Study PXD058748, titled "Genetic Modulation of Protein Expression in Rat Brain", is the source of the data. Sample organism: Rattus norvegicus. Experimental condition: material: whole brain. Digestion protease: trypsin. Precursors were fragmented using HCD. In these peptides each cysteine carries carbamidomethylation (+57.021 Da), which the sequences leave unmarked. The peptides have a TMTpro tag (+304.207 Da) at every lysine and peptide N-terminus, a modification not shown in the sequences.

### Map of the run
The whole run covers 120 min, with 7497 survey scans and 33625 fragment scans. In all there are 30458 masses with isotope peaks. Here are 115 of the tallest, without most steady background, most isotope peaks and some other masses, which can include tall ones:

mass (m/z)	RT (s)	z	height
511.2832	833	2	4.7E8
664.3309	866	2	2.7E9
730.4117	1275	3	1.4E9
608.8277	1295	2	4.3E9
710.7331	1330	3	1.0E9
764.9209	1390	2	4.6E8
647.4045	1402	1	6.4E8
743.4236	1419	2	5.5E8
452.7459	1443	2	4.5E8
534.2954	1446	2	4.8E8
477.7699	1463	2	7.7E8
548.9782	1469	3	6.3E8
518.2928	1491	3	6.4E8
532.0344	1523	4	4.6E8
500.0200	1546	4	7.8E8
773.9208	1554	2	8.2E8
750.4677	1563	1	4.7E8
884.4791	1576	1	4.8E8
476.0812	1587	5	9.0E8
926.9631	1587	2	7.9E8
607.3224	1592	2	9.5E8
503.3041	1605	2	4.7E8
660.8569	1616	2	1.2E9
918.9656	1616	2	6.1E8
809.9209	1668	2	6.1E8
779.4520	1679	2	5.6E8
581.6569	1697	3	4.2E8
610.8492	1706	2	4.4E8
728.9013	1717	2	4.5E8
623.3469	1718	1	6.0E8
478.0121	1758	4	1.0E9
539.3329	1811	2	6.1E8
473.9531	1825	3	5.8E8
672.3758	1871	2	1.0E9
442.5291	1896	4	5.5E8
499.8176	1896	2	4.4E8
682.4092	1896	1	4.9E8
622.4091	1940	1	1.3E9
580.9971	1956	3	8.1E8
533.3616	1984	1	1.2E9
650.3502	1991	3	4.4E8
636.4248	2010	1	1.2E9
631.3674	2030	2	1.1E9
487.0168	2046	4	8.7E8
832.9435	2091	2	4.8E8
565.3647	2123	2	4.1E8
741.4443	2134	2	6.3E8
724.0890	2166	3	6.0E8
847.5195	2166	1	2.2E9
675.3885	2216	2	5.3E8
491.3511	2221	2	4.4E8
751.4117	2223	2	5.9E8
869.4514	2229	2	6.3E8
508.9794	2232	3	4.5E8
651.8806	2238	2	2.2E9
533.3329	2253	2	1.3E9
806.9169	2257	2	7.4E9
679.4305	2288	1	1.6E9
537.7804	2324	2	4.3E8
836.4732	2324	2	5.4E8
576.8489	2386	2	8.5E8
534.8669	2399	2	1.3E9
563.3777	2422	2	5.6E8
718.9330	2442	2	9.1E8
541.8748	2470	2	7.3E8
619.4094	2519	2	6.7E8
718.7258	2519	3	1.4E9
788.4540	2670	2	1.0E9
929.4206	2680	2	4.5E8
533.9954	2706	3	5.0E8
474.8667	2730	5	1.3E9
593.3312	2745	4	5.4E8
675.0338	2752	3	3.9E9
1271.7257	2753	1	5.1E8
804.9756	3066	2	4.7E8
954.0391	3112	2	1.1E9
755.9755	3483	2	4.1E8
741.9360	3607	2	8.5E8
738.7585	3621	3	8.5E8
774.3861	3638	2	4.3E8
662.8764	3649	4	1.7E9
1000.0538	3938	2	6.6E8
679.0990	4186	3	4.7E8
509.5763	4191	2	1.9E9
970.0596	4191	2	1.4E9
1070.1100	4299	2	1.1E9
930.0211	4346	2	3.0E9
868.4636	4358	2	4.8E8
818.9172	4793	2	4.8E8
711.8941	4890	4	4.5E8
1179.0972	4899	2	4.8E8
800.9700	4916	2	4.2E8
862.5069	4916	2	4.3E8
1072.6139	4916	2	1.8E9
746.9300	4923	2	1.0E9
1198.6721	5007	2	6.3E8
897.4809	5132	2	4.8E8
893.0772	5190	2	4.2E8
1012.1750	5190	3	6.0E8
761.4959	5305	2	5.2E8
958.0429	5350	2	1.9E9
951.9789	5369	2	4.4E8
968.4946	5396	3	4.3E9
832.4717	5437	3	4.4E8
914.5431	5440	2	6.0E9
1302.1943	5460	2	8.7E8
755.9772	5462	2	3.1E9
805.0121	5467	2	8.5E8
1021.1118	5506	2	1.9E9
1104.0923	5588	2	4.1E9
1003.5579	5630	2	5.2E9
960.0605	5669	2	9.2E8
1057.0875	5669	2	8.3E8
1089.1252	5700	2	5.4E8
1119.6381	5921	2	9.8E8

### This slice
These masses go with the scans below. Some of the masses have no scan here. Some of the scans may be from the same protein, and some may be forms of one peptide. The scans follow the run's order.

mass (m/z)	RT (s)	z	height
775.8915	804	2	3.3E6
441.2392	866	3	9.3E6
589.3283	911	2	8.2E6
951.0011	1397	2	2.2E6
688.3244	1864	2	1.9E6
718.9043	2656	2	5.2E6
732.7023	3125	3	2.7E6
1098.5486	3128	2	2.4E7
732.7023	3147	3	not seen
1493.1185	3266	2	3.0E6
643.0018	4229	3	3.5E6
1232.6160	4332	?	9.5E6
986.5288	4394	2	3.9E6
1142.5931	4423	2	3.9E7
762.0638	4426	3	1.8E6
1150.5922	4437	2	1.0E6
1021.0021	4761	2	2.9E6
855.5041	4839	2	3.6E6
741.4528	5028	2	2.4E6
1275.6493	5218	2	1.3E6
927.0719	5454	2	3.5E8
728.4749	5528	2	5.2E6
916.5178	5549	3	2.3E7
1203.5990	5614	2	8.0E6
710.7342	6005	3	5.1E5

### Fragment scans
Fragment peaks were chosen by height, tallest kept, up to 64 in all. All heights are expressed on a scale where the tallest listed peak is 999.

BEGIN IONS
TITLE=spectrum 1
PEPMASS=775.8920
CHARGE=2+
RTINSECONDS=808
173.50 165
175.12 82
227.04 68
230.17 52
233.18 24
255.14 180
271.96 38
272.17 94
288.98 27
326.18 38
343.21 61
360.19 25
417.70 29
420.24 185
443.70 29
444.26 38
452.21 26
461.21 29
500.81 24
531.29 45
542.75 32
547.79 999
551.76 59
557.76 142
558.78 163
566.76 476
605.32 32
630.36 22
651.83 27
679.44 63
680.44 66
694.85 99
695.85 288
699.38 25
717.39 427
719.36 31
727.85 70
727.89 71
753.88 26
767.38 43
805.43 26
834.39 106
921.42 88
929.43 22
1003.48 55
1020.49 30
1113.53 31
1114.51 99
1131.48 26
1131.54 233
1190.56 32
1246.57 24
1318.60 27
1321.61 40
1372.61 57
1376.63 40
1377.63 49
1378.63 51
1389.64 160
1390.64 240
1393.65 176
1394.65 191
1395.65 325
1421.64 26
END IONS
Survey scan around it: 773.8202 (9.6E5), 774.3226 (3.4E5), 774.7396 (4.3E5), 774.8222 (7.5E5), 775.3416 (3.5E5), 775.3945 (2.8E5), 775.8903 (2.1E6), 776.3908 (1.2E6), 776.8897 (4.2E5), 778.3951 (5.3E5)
Hits:
#1 DQGNDSVSTAPR: 99%
Annotated peaks:
y1: 175.12
y2: 272.17
y3: 343.21
y4: 444.26
y5: 531.29
y6: 630.36
y7: 717.39
y10: 1003.48
y11: 1131.54
b1: 420.24
b3: 605.32
b4: 719.36
b5: 834.39
b6: 921.42
b7: 1020.49
y2-NH3: 255.14
y3-NH3: 326.18
y7-H2O: 699.38
y9-NH3: 929.43
y11-H2O: 1113.53
y11-NH3: 1114.51
y11-NH3++: 557.76
b9-H2O: 1190.56
prec-NH3++: 767.38

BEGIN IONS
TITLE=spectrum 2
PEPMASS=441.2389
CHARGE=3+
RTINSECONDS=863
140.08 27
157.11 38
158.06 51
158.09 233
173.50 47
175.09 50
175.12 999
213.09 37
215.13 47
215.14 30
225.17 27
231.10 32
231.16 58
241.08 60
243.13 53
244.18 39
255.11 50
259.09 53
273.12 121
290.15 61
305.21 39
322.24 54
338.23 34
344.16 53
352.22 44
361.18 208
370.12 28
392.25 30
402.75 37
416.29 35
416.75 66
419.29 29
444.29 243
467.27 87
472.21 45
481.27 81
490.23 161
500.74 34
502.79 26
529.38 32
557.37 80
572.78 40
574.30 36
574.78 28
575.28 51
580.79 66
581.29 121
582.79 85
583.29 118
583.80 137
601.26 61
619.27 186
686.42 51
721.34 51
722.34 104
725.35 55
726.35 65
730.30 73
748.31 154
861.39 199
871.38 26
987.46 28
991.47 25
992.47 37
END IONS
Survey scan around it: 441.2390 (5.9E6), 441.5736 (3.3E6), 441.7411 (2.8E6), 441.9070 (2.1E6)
Hits:
#1 RLEEEADR: 99%
Annotated peaks:
y1: 175.12
y2: 290.15
y3: 361.18
y4: 490.23
y5: 619.27
y6: 748.31
y7: 861.39
b1++: 231.16
b3++: 352.22
b4++: 416.75
b5++: 481.27
b7++: 574.30
y1-H2O: 157.11
y1-NH3: 158.09
y2-NH3: 273.12
y3-NH3: 344.16
y4-H2O: 472.21
y5-H2O: 601.26
y6-H2O: 730.30
b2-NH3: 557.37
b3-NH3: 686.42
int(LE-CO): 215.14
int(EE-CO): 231.10
int(EE-H2O): 241.08
int(LE): 243.13
int(EE): 259.09
cleaved tag: 305.21

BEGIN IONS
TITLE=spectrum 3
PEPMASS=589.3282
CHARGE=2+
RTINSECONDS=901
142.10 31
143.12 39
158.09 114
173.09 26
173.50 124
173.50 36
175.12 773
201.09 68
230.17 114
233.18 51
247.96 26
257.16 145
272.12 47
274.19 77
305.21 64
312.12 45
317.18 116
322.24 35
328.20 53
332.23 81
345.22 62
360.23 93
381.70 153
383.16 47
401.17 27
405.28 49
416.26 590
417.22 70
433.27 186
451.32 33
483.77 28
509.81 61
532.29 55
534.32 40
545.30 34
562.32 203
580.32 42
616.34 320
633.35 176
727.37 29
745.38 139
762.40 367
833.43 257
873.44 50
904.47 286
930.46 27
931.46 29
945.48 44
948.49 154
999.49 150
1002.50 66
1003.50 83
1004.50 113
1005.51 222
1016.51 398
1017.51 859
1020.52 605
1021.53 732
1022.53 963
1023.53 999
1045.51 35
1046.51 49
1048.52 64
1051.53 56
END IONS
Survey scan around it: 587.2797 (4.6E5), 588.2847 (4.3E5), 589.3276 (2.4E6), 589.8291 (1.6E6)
Hits:
#1 QEAEAAVR: 99%
Annotated peaks:
y1: 175.12
y2: 274.19
y3: 345.22
y4: 416.26
y5: 545.30
y6: 616.34
y7: 745.38
b1: 433.27
b2: 562.32
b3: 633.35
b4: 762.40
b5: 833.43
b6: 904.47
y1-NH3: 158.09
y2-NH3: 257.16
y3-NH3: 328.20
y7-H2O: 727.37
a1: 405.28
a2: 534.32
prec-H2O++: 580.32
int(AEA): 272.12
int(EAEA): 401.17
cleaved tag: 305.21

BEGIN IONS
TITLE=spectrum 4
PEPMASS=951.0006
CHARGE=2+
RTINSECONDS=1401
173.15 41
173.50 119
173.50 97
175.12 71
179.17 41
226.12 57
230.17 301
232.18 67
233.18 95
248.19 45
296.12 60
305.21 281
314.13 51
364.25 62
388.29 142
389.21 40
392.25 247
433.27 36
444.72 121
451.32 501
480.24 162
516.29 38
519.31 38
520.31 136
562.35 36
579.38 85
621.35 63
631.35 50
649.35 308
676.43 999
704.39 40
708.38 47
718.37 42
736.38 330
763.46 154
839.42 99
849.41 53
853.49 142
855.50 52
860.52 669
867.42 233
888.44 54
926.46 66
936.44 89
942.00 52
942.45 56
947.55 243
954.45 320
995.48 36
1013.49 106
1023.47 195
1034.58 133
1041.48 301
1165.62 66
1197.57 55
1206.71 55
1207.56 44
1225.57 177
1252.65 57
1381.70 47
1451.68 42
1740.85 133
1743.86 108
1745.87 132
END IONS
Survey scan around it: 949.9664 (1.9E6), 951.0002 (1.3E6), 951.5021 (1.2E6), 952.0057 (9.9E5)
Hits:
#1 SQESMSSPSPQK: 99%
Annotated peaks:
y1: 451.32
y2: 579.38
y3: 676.43
y4: 763.46
y5: 860.52
y6: 947.55
y7: 1034.58
y8: 1165.62
y9: 1252.65
y10: 1381.70
b1: 392.25
b2: 520.31
b3: 649.35
b4: 736.38
b5: 867.42
b6: 954.45
b7: 1041.48
b9: 1225.57
y2-NH3: 562.35
b4-H2O: 718.37
b5-H2O: 849.41
b6-H2O: 936.44
b7-H2O: 1023.47
b9-H2O: 1207.56
a1: 364.25
a3: 621.35
a4: 708.38
a5: 839.42
a6: 926.46
a7: 1013.49
a9: 1197.57
prec-H2O++: 942.00
int(PQ): 226.12
cleaved tag: 305.21

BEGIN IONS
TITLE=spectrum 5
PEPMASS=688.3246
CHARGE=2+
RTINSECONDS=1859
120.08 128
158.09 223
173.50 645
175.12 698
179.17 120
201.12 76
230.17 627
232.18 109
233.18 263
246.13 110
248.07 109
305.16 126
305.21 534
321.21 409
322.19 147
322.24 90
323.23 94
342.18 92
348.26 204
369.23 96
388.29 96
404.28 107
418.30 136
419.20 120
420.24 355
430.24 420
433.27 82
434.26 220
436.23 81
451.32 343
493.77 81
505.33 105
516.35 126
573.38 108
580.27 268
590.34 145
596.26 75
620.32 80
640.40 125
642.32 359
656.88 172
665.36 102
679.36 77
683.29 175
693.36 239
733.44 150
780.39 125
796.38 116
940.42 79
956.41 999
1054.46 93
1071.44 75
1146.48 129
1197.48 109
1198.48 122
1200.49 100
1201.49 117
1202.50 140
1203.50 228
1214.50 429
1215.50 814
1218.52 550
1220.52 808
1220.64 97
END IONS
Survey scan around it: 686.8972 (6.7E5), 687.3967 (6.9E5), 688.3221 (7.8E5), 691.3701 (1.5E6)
Hits:
#1 DCISCNFR: 99%
Annotated peaks:
y1: 175.12
y2: 322.19
y3: 436.23
y4: 596.26
y5: 683.29
y6: 796.38
y7: 956.41
b1: 420.24
b2: 580.27
b3: 693.36
b4: 780.39
b5: 940.42
b6: 1054.46
y1-NH3: 158.09
y2-NH3: 305.16
y3-NH3: 419.20
a3: 665.36
imm(F): 120.08
cleaved tag: 305.21

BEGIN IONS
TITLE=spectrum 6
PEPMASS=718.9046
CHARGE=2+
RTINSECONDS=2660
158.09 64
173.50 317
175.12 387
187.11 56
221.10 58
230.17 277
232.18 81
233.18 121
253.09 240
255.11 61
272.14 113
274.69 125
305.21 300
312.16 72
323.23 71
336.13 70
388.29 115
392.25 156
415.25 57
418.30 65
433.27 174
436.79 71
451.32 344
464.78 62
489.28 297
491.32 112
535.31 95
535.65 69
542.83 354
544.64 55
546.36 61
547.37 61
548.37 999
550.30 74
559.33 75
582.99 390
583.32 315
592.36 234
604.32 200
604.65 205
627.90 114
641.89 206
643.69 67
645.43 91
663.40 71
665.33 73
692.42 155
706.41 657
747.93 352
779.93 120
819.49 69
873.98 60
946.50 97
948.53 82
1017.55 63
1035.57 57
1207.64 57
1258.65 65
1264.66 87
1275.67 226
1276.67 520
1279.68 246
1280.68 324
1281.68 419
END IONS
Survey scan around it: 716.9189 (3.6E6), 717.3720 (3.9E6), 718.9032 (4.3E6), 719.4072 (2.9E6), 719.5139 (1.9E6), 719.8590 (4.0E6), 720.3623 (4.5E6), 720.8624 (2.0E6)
Hits:
#1 SVSQLESLNR: 99%
Annotated peaks:
y1: 175.12
y4: 489.28
y8: 946.50
b1: 392.25
b2: 491.32
b5: 819.49
b6: 948.53
b7: 1035.57
y1-NH3: 158.09
y2-NH3: 272.14
b7-H2O: 1017.55
cleaved tag: 305.21

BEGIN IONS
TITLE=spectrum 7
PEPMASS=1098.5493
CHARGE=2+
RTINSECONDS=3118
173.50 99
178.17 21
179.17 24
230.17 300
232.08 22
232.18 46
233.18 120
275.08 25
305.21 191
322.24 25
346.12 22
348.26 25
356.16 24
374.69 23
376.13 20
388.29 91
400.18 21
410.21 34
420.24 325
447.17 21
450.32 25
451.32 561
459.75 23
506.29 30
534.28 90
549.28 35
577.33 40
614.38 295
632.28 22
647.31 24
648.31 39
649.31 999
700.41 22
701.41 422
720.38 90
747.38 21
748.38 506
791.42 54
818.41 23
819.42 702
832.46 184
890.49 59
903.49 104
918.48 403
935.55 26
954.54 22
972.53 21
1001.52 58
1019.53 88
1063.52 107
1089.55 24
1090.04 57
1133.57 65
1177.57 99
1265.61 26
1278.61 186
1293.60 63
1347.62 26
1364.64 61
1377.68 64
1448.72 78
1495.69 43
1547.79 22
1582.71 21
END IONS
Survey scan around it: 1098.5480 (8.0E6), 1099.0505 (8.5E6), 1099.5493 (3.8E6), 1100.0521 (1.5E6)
Hits:
#1 DNDVAVTNCAMSYK: 99%
Annotated peaks:
y1: 451.32
y2: 614.38
y3: 701.41
y4: 832.46
y5: 903.49
y6: 1063.52
y7: 1177.57
y8: 1278.61
y9: 1377.68
y10: 1448.72
y11: 1547.79
b1: 420.24
b2: 534.28
b3: 649.31
b4: 748.38
b5: 819.42
b6: 918.48
b7: 1019.53
b8: 1133.57
b9: 1293.60
b10: 1364.64
b11: 1495.69
b12: 1582.71
b3-NH3: 632.28
b7-H2O: 1001.52
b10-NH3: 1347.62
a2: 506.29
a4: 720.38
a5: 791.42
a6: 890.49
a9: 1265.61
prec-H2O++: 1089.55
prec-NH3++: 1090.04
int(CA): 232.08
int(NC): 275.08
int(NCA): 346.12
int(TNC): 376.13
int(NDVA): 400.18
int(TNCA): 447.17
cleaved tag: 305.21

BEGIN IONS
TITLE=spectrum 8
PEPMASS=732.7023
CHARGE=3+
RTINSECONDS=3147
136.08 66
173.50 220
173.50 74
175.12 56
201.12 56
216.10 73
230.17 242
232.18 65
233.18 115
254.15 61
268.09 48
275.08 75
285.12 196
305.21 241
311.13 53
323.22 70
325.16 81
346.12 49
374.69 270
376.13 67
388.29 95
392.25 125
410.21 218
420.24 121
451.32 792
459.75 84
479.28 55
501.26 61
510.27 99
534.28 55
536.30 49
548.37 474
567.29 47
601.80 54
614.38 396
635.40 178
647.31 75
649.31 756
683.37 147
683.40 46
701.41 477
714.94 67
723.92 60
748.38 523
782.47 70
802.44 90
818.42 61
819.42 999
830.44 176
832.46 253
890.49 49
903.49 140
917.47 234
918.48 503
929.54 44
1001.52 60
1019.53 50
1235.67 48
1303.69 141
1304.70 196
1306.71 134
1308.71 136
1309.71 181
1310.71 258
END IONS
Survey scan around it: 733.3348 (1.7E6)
The same neutral mass as scan 7, in a different charge state and at about the same time. Recurring here: that scan's b5, b6, b7, y1, y2, y3, y4 and y5.
Hits:
#1 DNDVAVTNCAMSYK: 99%
Annotated peaks:
y1: 451.32
y2: 614.38
y3: 701.41
y4: 832.46
y5: 903.49
b1: 420.24
b2: 534.28
b3: 649.31
b4: 748.38
b5: 819.42
b6: 918.48
b7: 1019.53
y3-H2O: 683.40
b7-H2O: 1001.52
a1: 392.25
a6: 890.49
int(VT): 201.12
int(TN): 216.10
int(NC): 275.08
int(NCA): 346.12
int(TNC): 376.13
imm(Y): 136.08
cleaved tag: 305.21

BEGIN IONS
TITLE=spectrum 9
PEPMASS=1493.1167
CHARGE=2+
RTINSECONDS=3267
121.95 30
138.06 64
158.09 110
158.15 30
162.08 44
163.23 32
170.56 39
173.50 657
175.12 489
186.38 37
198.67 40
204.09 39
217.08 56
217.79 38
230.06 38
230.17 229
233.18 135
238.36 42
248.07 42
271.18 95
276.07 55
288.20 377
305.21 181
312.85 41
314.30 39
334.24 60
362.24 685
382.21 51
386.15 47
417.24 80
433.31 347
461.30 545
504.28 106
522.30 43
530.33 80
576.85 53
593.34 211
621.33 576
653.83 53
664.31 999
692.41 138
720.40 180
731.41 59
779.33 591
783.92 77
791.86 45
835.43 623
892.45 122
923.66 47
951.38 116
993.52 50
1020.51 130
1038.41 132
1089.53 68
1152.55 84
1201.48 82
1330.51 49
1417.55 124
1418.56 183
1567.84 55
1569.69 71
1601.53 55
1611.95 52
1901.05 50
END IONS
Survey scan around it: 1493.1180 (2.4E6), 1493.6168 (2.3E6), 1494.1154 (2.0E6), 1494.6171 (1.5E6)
Hits:
#1 GVCVDGQCICDSEYSGDDCSELR: 99%
Annotated peaks:
y1: 175.12
y2: 288.20
y3: 417.24
y4: 504.28
y5: 664.31
y6: 779.33
y8: 951.38
y9: 1038.41
y10: 1201.48
y12: 1417.55
b1: 362.24
b2: 461.30
b3: 621.33
b4: 720.40
b5: 835.43
b6: 892.45
b7: 1020.51
y1-NH3: 158.09
y2-NH3: 271.18
a1: 334.24
a2: 433.31
a3: 593.34
a4: 692.41
int(SE): 217.08
int(CS-H2O): 230.06
int(CS): 248.07
int(CD): 276.07
cleaved tag: 305.21
y12 M+1: 1418.56

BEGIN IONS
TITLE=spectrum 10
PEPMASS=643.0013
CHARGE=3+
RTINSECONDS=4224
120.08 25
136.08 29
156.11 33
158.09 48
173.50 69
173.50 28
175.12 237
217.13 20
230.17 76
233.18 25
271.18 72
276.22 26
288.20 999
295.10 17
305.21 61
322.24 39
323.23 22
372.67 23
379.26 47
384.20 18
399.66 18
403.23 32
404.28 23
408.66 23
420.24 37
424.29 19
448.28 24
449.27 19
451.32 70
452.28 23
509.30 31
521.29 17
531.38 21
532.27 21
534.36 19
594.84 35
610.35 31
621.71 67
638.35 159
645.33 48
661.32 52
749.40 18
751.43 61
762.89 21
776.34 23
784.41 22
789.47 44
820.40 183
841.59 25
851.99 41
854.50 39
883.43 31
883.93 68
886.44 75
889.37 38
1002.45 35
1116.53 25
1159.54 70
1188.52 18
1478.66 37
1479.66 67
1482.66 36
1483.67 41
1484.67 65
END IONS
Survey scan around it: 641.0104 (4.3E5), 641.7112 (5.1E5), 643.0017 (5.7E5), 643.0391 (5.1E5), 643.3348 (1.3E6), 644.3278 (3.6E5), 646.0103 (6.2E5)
Hits:
#1 FGEIPFRDEEDLR: 99%
Annotated peaks:
y1: 175.12
y2: 288.20
y3: 403.23
y4: 532.27
y5: 661.32
y6: 776.34
y10++: 645.33
b1: 452.28
b2: 509.30
b3: 638.35
b4: 751.43
b10++: 762.89
b11++: 820.40
y1-NH3: 158.09
y2-NH3: 271.18
y9-NH3: 1159.54
a1: 424.29
a3: 610.35
imm(F): 120.08
cleaved tag: 305.21

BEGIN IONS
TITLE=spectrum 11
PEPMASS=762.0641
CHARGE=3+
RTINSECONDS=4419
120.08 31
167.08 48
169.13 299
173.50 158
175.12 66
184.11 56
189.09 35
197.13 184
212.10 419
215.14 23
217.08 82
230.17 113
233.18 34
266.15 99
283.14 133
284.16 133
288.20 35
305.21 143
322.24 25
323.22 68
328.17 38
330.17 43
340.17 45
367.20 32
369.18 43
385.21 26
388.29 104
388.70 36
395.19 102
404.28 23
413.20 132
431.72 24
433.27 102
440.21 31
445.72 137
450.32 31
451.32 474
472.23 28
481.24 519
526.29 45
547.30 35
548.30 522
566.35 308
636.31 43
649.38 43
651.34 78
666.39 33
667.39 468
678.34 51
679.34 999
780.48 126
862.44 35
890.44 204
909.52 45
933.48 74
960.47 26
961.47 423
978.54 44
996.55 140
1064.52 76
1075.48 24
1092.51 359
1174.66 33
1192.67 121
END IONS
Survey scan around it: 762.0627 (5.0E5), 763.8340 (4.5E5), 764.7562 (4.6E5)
Hits:
#1 QDMPNAMPVSELTDK: 99%
Annotated peaks:
y1: 451.32
y2: 566.35
y3: 667.39
y4: 780.48
y5: 909.52
y6: 996.55
y8: 1192.67
b1: 433.27
b2: 548.30
b3: 679.34
b5: 890.44
b6: 961.47
b7: 1092.51
y3-H2O: 649.38
y6-H2O: 978.54
y8-H2O: 1174.66
b7-NH3: 1075.48
a3: 651.34
a5: 862.44
a6: 933.48
a7: 1064.52
int(PV-CO): 169.13
int(PN-CO): 184.11
int(SE-CO): 189.09
int(PV): 197.13
int(PN): 212.10
int(LT): 215.14
int(SE): 217.08
int(PVS-H2O): 266.15
int(PNA): 283.14
int(PVS): 284.16
int(MPV): 328.17
int(SEL): 330.17
int(PVSE): 413.20
int(PVSEL): 526.29
cleaved tag: 305.21

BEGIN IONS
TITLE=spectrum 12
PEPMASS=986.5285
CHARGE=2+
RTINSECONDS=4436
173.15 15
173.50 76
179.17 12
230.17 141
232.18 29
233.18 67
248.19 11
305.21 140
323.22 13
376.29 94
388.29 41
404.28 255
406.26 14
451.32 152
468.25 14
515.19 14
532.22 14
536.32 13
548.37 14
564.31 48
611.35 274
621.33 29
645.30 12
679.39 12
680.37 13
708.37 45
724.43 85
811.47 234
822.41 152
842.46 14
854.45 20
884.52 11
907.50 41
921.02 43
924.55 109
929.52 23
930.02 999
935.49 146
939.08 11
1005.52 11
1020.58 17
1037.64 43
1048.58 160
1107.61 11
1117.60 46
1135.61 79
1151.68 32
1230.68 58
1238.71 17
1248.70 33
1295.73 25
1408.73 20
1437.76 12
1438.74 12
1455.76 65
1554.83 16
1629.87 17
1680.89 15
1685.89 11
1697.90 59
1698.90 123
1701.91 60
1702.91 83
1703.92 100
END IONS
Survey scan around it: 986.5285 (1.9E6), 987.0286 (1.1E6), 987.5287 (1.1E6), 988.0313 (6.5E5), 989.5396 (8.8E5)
Hits:
#1 TTTAYYIGWCK: 90%
Annotated peaks:
y1: 451.32
y2: 611.35
y4: 854.45
b1: 406.26
b4: 679.39
b5: 842.46
b6: 1005.52
cleaved tag: 305.21

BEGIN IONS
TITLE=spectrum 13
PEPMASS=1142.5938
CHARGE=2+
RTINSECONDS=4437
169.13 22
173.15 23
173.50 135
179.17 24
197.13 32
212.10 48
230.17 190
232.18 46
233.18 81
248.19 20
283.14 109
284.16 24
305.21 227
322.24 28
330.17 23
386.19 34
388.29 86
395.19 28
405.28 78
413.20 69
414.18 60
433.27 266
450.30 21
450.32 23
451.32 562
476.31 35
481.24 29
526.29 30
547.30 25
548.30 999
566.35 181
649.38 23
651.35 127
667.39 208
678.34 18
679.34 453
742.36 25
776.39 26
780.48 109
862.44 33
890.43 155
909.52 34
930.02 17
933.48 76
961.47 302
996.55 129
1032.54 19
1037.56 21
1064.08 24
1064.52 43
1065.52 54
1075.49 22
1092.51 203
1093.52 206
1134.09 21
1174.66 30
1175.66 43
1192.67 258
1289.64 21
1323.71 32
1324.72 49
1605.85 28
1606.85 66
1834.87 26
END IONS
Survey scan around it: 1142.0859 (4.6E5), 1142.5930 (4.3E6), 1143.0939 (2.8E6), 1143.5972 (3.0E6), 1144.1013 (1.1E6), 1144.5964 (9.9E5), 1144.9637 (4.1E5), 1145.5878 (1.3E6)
The same neutral mass as scan 11, at another charge and at about the same time. The peaks in common include scan 11's b7, y1, y2, y3, y4, y5, y6 and y8.
Hits:
#1 QDMPNAMPVSELTDK: 99%
Annotated peaks:
y1: 451.32
y2: 566.35
y3: 667.39
y4: 780.48
y5: 909.52
y6: 996.55
y8: 1192.67
y9: 1323.71
y12: 1605.85
b1: 433.27
b2: 548.30
b3: 679.34
b4: 776.39
b5: 890.43
b6: 961.47
b7: 1092.51
y3-H2O: 649.38
y8-H2O: 1174.66
y14-NH3: 1834.87
b7-NH3: 1075.49
a1: 405.28
a3: 651.35
a5: 862.44
a6: 933.48
a7: 1064.52
prec-NH3++: 1134.09
int(PV-CO): 169.13
int(PV): 197.13
int(PN): 212.10
int(PNA): 283.14
int(PVS): 284.16
int(SEL): 330.17
int(PVSE): 413.20
int(MPNA): 414.18
int(PVSEL): 526.29
cleaved tag: 305.21
a7 M+1: 1065.52
b7 M+1: 1093.52
y8-H2O M+1: 1175.66
y9 M+1: 1324.72

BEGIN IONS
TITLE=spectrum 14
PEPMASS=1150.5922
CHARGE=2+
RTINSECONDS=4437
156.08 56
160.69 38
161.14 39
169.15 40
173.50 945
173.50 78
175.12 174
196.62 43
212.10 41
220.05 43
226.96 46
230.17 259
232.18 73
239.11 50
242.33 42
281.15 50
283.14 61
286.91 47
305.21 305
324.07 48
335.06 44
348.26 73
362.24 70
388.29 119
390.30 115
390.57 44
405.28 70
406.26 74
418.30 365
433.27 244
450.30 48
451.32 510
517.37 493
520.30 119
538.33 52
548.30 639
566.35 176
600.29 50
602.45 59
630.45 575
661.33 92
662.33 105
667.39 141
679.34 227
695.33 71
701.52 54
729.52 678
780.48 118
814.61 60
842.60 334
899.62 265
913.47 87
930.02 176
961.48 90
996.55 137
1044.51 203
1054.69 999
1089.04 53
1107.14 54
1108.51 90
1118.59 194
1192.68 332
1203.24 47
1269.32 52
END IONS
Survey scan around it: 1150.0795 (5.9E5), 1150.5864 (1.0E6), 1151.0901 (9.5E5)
Against scan 13, this peptide measures about 16.00 Da heavier. Recurring here: scan 13's b3, b6, y1, y2, y3, y4, y6 and y8. Moved by the same mass: that scan's b7 to 1108.51.
Hits:
#1 QDMPNAM(ox)PVSELTDK: 99%
Annotated peaks:
y1: 451.32
y2: 566.35
y3: 667.39
y4: 780.48
y6: 996.55
y8: 1192.68
b1: 433.27
b2: 548.30
b3: 679.34
b6: 961.48
b7: 1108.51
b3-H2O: 661.33
b7-CH4SO: 1044.51
a1: 405.28
a2: 520.30
prec-CH4SO++: 1118.59
int(PNA): 283.14
cleaved tag: 305.21

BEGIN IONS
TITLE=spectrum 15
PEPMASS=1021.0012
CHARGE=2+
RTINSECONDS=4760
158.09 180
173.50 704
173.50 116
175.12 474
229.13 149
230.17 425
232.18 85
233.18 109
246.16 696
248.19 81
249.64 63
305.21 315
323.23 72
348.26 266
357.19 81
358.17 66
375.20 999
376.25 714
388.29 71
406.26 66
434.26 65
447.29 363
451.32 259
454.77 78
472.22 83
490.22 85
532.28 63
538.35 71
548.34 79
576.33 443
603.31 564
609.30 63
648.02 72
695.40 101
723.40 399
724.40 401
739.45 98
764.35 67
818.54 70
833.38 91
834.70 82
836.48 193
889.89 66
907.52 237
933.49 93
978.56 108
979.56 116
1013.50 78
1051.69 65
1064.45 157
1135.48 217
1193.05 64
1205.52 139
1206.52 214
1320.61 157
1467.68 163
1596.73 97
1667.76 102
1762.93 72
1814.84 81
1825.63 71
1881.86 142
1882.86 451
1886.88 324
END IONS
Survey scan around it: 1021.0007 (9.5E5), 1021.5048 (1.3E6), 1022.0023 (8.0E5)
Hits:
#1 AAEFLAACAGGDLDEAR: 99%
Annotated peaks:
y1: 175.12
y2: 246.16
y3: 375.20
y4: 490.22
y5: 603.31
y12: 1205.52
y16++: 833.38
b1: 376.25
b2: 447.29
b3: 576.33
b4: 723.40
b5: 836.48
b6: 907.52
b7: 978.56
y1-NH3: 158.09
y2-NH3: 229.13
y3-H2O: 357.19
y3-NH3: 358.17
y4-H2O: 472.22
a1: 348.26
a3: 548.34
a4: 695.40
cleaved tag: 305.21
b7 M+1: 979.56

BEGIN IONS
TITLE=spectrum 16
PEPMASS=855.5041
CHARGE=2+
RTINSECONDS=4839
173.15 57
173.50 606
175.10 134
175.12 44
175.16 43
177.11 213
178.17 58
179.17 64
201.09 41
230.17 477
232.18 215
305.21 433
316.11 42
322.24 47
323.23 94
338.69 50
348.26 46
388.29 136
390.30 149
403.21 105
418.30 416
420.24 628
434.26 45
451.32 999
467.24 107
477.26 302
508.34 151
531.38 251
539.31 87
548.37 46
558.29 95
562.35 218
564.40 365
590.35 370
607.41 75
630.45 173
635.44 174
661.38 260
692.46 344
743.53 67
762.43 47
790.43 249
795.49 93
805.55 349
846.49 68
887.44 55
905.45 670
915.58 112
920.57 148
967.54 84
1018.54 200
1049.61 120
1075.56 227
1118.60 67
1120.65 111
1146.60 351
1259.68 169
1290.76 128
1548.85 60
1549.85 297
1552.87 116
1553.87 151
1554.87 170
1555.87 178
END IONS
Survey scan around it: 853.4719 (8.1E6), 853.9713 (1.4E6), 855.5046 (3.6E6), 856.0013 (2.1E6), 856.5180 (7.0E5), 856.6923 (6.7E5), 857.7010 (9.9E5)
Hits:
#1 DGLAEDLGALK: 90%
Annotated peaks:
y1: 451.32
y2: 564.40
y3: 635.44
y4: 692.46
y5: 805.55
y6: 920.57
y7: 1049.61
y8: 1120.65
y10: 1290.76
b1: 420.24
b2: 477.26
b3: 590.35
b4: 661.38
b5: 790.43
b6: 905.45
b7: 1018.54
b8: 1075.56
b9: 1146.60
b10: 1259.68
b6-H2O: 887.44
a3: 562.35
a5: 762.43
a9: 1118.60
prec-H2O++: 846.49
int(AE): 201.09
int(AED): 316.11
cleaved tag: 305.21
Likely interfering peptide: LIVIGDSTVGK, 2+, precursor 855.54. Ions: y2 508.34, b2 531.38, y3 607.41, b3 630.45, b4 743.53, y5 795.49, b6 915.58, y7 967.54

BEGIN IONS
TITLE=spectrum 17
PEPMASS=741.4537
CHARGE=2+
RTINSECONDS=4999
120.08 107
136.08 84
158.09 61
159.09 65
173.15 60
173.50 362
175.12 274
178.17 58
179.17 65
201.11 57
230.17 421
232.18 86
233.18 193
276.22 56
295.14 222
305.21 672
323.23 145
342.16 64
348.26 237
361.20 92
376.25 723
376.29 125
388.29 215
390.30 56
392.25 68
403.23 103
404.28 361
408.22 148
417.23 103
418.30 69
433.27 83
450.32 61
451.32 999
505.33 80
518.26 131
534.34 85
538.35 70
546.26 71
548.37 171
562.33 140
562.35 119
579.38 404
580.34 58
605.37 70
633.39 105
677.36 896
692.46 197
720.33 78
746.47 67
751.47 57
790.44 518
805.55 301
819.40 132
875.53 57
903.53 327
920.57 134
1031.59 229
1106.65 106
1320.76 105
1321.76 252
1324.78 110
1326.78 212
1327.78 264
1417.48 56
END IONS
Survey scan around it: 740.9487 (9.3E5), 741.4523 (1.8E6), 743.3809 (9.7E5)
Hits:
#1 AWDLLQK: 99%
Annotated peaks:
y1: 451.32
y2: 579.38
y3: 692.46
y4: 805.55
y5: 920.57
y6: 1106.65
b1: 376.25
b2: 562.33
b3: 677.36
b4: 790.44
b5: 903.53
b6: 1031.59
y2-NH3: 562.35
a1: 348.26
a2: 534.34
a5: 875.53
imm(W): 159.09
cleaved tag: 305.21

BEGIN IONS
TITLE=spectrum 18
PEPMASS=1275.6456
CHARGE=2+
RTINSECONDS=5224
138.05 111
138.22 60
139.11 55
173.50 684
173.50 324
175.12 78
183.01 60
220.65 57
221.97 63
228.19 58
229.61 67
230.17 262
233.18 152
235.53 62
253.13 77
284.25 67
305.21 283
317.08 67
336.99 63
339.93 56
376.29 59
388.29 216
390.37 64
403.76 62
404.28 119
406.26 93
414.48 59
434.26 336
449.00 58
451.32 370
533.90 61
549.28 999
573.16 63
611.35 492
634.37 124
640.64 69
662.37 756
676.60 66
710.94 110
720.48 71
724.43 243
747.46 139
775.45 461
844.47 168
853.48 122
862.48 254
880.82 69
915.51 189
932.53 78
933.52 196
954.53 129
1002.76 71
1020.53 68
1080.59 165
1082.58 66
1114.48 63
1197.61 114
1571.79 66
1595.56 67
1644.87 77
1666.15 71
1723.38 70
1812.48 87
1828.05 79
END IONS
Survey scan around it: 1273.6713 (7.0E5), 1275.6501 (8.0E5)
Hits:
#1 EDLISAFGTDDQTEICK: 99%
Annotated peaks:
y1: 451.32
y2: 611.35
y3: 724.43
y4: 853.48
y5: 954.53
y6: 1082.58
y7: 1197.61
b1: 434.26
b2: 549.28
b3: 662.37
b4: 775.45
b5: 862.48
b6: 933.52
b7: 1080.59
b5-H2O: 844.47
b6-H2O: 915.51
a1: 406.26
a3: 634.37
a4: 747.46
cleaved tag: 305.21

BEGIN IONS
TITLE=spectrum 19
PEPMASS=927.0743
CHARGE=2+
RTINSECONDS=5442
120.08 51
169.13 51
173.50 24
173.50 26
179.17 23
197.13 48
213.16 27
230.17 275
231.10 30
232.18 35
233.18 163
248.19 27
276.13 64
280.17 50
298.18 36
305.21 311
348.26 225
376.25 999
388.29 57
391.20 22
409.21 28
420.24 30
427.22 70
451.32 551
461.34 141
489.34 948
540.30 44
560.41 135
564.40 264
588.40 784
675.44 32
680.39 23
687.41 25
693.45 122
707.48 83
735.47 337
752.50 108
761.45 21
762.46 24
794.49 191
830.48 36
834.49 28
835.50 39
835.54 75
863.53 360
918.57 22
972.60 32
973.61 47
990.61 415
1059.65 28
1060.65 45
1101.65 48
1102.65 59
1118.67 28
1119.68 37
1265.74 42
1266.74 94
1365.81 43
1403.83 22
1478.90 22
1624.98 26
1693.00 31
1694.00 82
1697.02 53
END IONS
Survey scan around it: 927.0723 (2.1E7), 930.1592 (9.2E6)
Hits:
#1 ALVFQPVTELK: 99%
Annotated peaks:
y1: 451.32
y2: 564.40
y3: 693.45
y4: 794.49
y6: 990.61
y7: 1118.67
y8: 1265.74
b1: 376.25
b2: 489.34
b3: 588.40
b4: 735.47
b5: 863.53
b7: 1059.65
y3-H2O: 675.44
y6-H2O: 972.60
y7-NH3: 1101.65
a1: 348.26
a2: 461.34
a3: 560.41
a4: 707.48
a5: 835.54
int(PV-CO): 169.13
int(PV): 197.13
int(LV): 213.16
int(TE): 231.10
int(FQ): 276.13
int(PVT-H2O): 280.17
int(PVT): 298.18
int(PVTE): 427.22
int(PVTEL): 540.30
imm(F): 120.08
cleaved tag: 305.21
y7-NH3 M+1: 1102.65
y7 M+1: 1119.68

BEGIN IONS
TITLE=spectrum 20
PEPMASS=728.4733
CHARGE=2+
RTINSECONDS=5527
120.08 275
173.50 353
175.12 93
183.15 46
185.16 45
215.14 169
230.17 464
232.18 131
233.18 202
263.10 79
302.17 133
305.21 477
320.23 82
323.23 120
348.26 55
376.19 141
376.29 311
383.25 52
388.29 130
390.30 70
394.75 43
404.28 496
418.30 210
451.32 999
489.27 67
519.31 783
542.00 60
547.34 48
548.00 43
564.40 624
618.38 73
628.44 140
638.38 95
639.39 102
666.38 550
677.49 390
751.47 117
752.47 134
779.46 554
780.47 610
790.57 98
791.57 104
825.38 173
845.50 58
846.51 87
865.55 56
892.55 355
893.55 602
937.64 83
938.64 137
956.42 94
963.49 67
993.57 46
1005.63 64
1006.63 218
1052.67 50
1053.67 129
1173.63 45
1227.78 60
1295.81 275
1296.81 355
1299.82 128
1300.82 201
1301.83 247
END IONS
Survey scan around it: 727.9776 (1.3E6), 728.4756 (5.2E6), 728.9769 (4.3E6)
Hits:
#1 VDFILLK: 95%
#2 VDFIIIK: 5%
Annotated peaks, taking the likeliest candidate:
y1: 451.32
y2: 564.40
y3: 677.49
y4: 790.57
y5: 937.64
y6: 1052.67
b1: 404.28
b2: 519.31
b3: 666.38
b4: 779.46
b5: 892.55
b6: 1005.63
a1: 376.29
a3: 638.38
a4: 751.47
int(DF): 263.10
int(DFI): 376.19
int(DFIL): 489.27
imm(F): 120.08
cleaved tag: 305.21

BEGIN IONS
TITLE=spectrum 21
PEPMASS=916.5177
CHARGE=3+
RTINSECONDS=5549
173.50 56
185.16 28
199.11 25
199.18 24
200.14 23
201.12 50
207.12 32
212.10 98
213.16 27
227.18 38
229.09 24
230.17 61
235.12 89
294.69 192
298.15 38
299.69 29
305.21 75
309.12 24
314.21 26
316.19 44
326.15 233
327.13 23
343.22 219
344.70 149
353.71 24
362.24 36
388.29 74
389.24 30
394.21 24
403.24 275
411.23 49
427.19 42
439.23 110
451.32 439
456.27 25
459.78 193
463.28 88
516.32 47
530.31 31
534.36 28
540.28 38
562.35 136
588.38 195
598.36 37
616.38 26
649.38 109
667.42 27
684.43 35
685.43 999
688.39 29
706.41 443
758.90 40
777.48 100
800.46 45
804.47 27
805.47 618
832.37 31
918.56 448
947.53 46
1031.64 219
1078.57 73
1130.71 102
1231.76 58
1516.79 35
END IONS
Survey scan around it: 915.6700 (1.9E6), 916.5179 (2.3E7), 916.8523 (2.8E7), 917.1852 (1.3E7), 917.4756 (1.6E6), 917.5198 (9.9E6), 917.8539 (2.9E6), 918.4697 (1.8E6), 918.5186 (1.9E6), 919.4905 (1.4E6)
Hits:
#1 GTVSGVLLVTPNNIMFDPHK: 99%
Annotated peaks:
y1: 451.32
y2: 588.38
y2++: 294.69
y3: 685.43
y3++: 343.22
y4: 800.46
y5: 947.53
y6: 1078.57
y10: 1516.79
y10++: 758.90
b1: 362.24
b2: 463.28
b3: 562.35
b4: 649.38
b5: 706.41
b6: 805.47
b7: 918.56
b8: 1031.64
b9: 1130.71
b10: 1231.76
y3-H2O: 667.42
b5-H2O: 688.39
a3: 534.36
a6: 777.48
int(VL-CO): 185.16
int(TP): 199.11
int(LL-CO): 199.18
int(TV): 201.12
int(PH-CO): 207.12
int(PN): 212.10
int(VL): 213.16
int(LL): 227.18
int(NN): 229.09
int(PH): 235.12
int(LVT): 314.21
int(PNN): 326.15
int(TPNN): 427.19
int(PNNI): 439.23
cleaved tag: 305.21

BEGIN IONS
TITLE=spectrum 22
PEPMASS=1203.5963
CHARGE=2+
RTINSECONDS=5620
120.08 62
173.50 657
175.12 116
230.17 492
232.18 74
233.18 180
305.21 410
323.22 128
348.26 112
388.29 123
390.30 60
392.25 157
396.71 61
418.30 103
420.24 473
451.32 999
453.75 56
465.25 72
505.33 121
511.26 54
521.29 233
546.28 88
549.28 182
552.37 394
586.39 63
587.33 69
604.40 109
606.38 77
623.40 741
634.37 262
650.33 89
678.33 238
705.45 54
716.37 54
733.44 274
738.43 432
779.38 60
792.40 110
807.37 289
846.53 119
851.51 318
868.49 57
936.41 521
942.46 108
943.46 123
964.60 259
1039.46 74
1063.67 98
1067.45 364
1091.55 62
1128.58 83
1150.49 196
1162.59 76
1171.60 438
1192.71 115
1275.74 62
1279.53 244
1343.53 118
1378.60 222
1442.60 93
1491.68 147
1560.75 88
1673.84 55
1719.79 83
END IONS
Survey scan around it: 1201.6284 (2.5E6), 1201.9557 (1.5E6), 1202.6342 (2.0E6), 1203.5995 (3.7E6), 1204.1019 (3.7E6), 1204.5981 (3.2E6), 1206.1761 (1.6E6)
Hits:
#1 DEEEEMM(ox)EVLLDATK: 98%
Annotated peaks:
y1: 451.32
y2: 552.37
y3: 623.40
y4: 738.43
y5: 851.51
y6: 964.60
y7: 1063.67
y8: 1192.71
b1: 420.24
b2: 549.28
b3: 678.33
b4: 807.37
b5: 936.41
b6: 1067.45
b8: 1343.53
b9: 1442.60
y3-NH3: 606.38
y9-CH4SO: 1275.74
b7-CH4SO: 1150.49
b8-CH4SO: 1279.53
b9-CH4SO: 1378.60
b10-CH4SO: 1491.68
b12-CH4SO: 1719.79
a1: 392.25
a2: 521.29
a3: 650.33
a4: 779.38
a6: 1039.46
prec-CH4SO++: 1171.60
cleaved tag: 305.21

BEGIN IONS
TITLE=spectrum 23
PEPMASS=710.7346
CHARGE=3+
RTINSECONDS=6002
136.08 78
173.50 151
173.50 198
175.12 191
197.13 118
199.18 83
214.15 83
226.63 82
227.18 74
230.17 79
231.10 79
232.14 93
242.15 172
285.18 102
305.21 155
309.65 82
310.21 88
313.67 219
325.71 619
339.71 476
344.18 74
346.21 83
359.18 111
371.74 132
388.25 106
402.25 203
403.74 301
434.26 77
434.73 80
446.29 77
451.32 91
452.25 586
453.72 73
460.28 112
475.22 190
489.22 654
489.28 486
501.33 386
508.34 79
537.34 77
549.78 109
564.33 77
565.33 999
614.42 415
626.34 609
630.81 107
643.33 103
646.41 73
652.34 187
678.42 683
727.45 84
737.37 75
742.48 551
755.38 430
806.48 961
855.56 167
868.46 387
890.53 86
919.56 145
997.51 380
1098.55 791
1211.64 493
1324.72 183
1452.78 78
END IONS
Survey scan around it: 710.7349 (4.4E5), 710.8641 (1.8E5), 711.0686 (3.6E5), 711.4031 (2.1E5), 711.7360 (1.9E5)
Hits:
#1 M(ox)LIQILTELEHSGIGR: 99%
Annotated peaks:
y1: 175.12
y2: 232.14
y4: 402.25
y5: 489.28
y6: 626.34
y6++: 313.67
y7: 755.38
y8: 868.46
y8++: 434.73
y9: 997.51
y10: 1098.55
y10++: 549.78
y11: 1211.64
y12: 1324.72
y13: 1452.78
b1: 452.25
b2: 565.33
b3: 678.42
b4: 806.48
b5: 919.56
y7-H2O: 737.37
b2-CH4SO: 501.33
b3-CH4SO: 614.42
b4-CH4SO: 742.48
b5-CH4SO: 855.56
a2: 537.34
int(LI-CO): 199.18
int(IQ-CO): 214.15
int(LI): 227.18
int(TE): 231.10
int(IQ): 242.15
int(LTE): 344.18
cleaved tag: 305.21

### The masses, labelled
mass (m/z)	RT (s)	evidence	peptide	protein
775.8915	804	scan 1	DQGNDSVSTAPR	Oxr1
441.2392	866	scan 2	RLEEEADR	Cul4a
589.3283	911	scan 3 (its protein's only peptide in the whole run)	QEAEAAVR	Dnajc11 (rests on one peptide)
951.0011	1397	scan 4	SQESMSSPSPQK	Usp31
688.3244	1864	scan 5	DCISCNFR	Dpp10
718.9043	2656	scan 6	SVSQLESLNR	Rock1
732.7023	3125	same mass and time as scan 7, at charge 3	DNDVAVTNCAMSYK	Tnr
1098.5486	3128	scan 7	DNDVAVTNCAMSYK	Tnr
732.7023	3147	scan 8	DNDVAVTNCAMSYK	Tnr
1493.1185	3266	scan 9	GVCVDGQCICDSEYSGDDCSELR	Tnr
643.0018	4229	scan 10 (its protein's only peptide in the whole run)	FGEIPFRDEEDLR	Dusp15 (rests on one peptide)
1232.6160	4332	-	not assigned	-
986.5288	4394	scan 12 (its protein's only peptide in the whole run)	TTTAYYIGWCK	Apool (rests on one peptide)
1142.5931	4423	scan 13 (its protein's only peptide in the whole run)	QDMPNAMPVSELTDK	Arf5 (rests on one peptide)
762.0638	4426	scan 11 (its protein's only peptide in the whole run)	QDMPNAMPVSELTDK	Arf5 (rests on one peptide)
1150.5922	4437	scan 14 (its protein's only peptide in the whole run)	QDMPNAM(ox)PVSELTDK	Arf5 (rests on one peptide)
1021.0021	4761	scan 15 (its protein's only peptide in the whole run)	AAEFLAACAGGDLDEAR	Ppp1r12c (rests on one peptide)
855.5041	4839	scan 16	DGLAEDLGALK	Prph
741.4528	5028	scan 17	AWDLLQK	Usp31
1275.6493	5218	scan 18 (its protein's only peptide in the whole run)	EDLISAFGTDDQTEICK	Sbds (rests on one peptide)
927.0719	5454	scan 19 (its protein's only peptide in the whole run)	ALVFQPVTELK	Pfkm (rests on one peptide)
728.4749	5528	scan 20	VDFILLK	Tnr (or a close relative)
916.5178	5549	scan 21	GTVSGVLLVTPNNIMFDPHK	Oxr1
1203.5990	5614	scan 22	DEEEEMM(ox)EVLLDATK	Tnr
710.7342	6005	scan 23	M(ox)LIQILTELEHSGIGR	Mtor

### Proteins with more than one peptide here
- Scans 1 and 21: 2 peptides of Oxidation resistance protein 1 (Oxr1, A0A8I6A1T7). These scans cover residues 243-262 and 334-345 of its 889 residues.
- Scans 4 and 17: 2 peptides of ubiquitinyl hydrolase 1 (Usp31, D3ZU27). These scans cover residues 482-488 and 1098-1109 of its 1349 residues.
- Scans 7, 8, 9, 20 and 22: 4 peptides of Tenascin-R (Tnr, Q05546). These scans cover residues 212-234, 530-536, 811-825 and 1280-1293 of its 1356 residues. 1 of the peptides could also come from a close relative.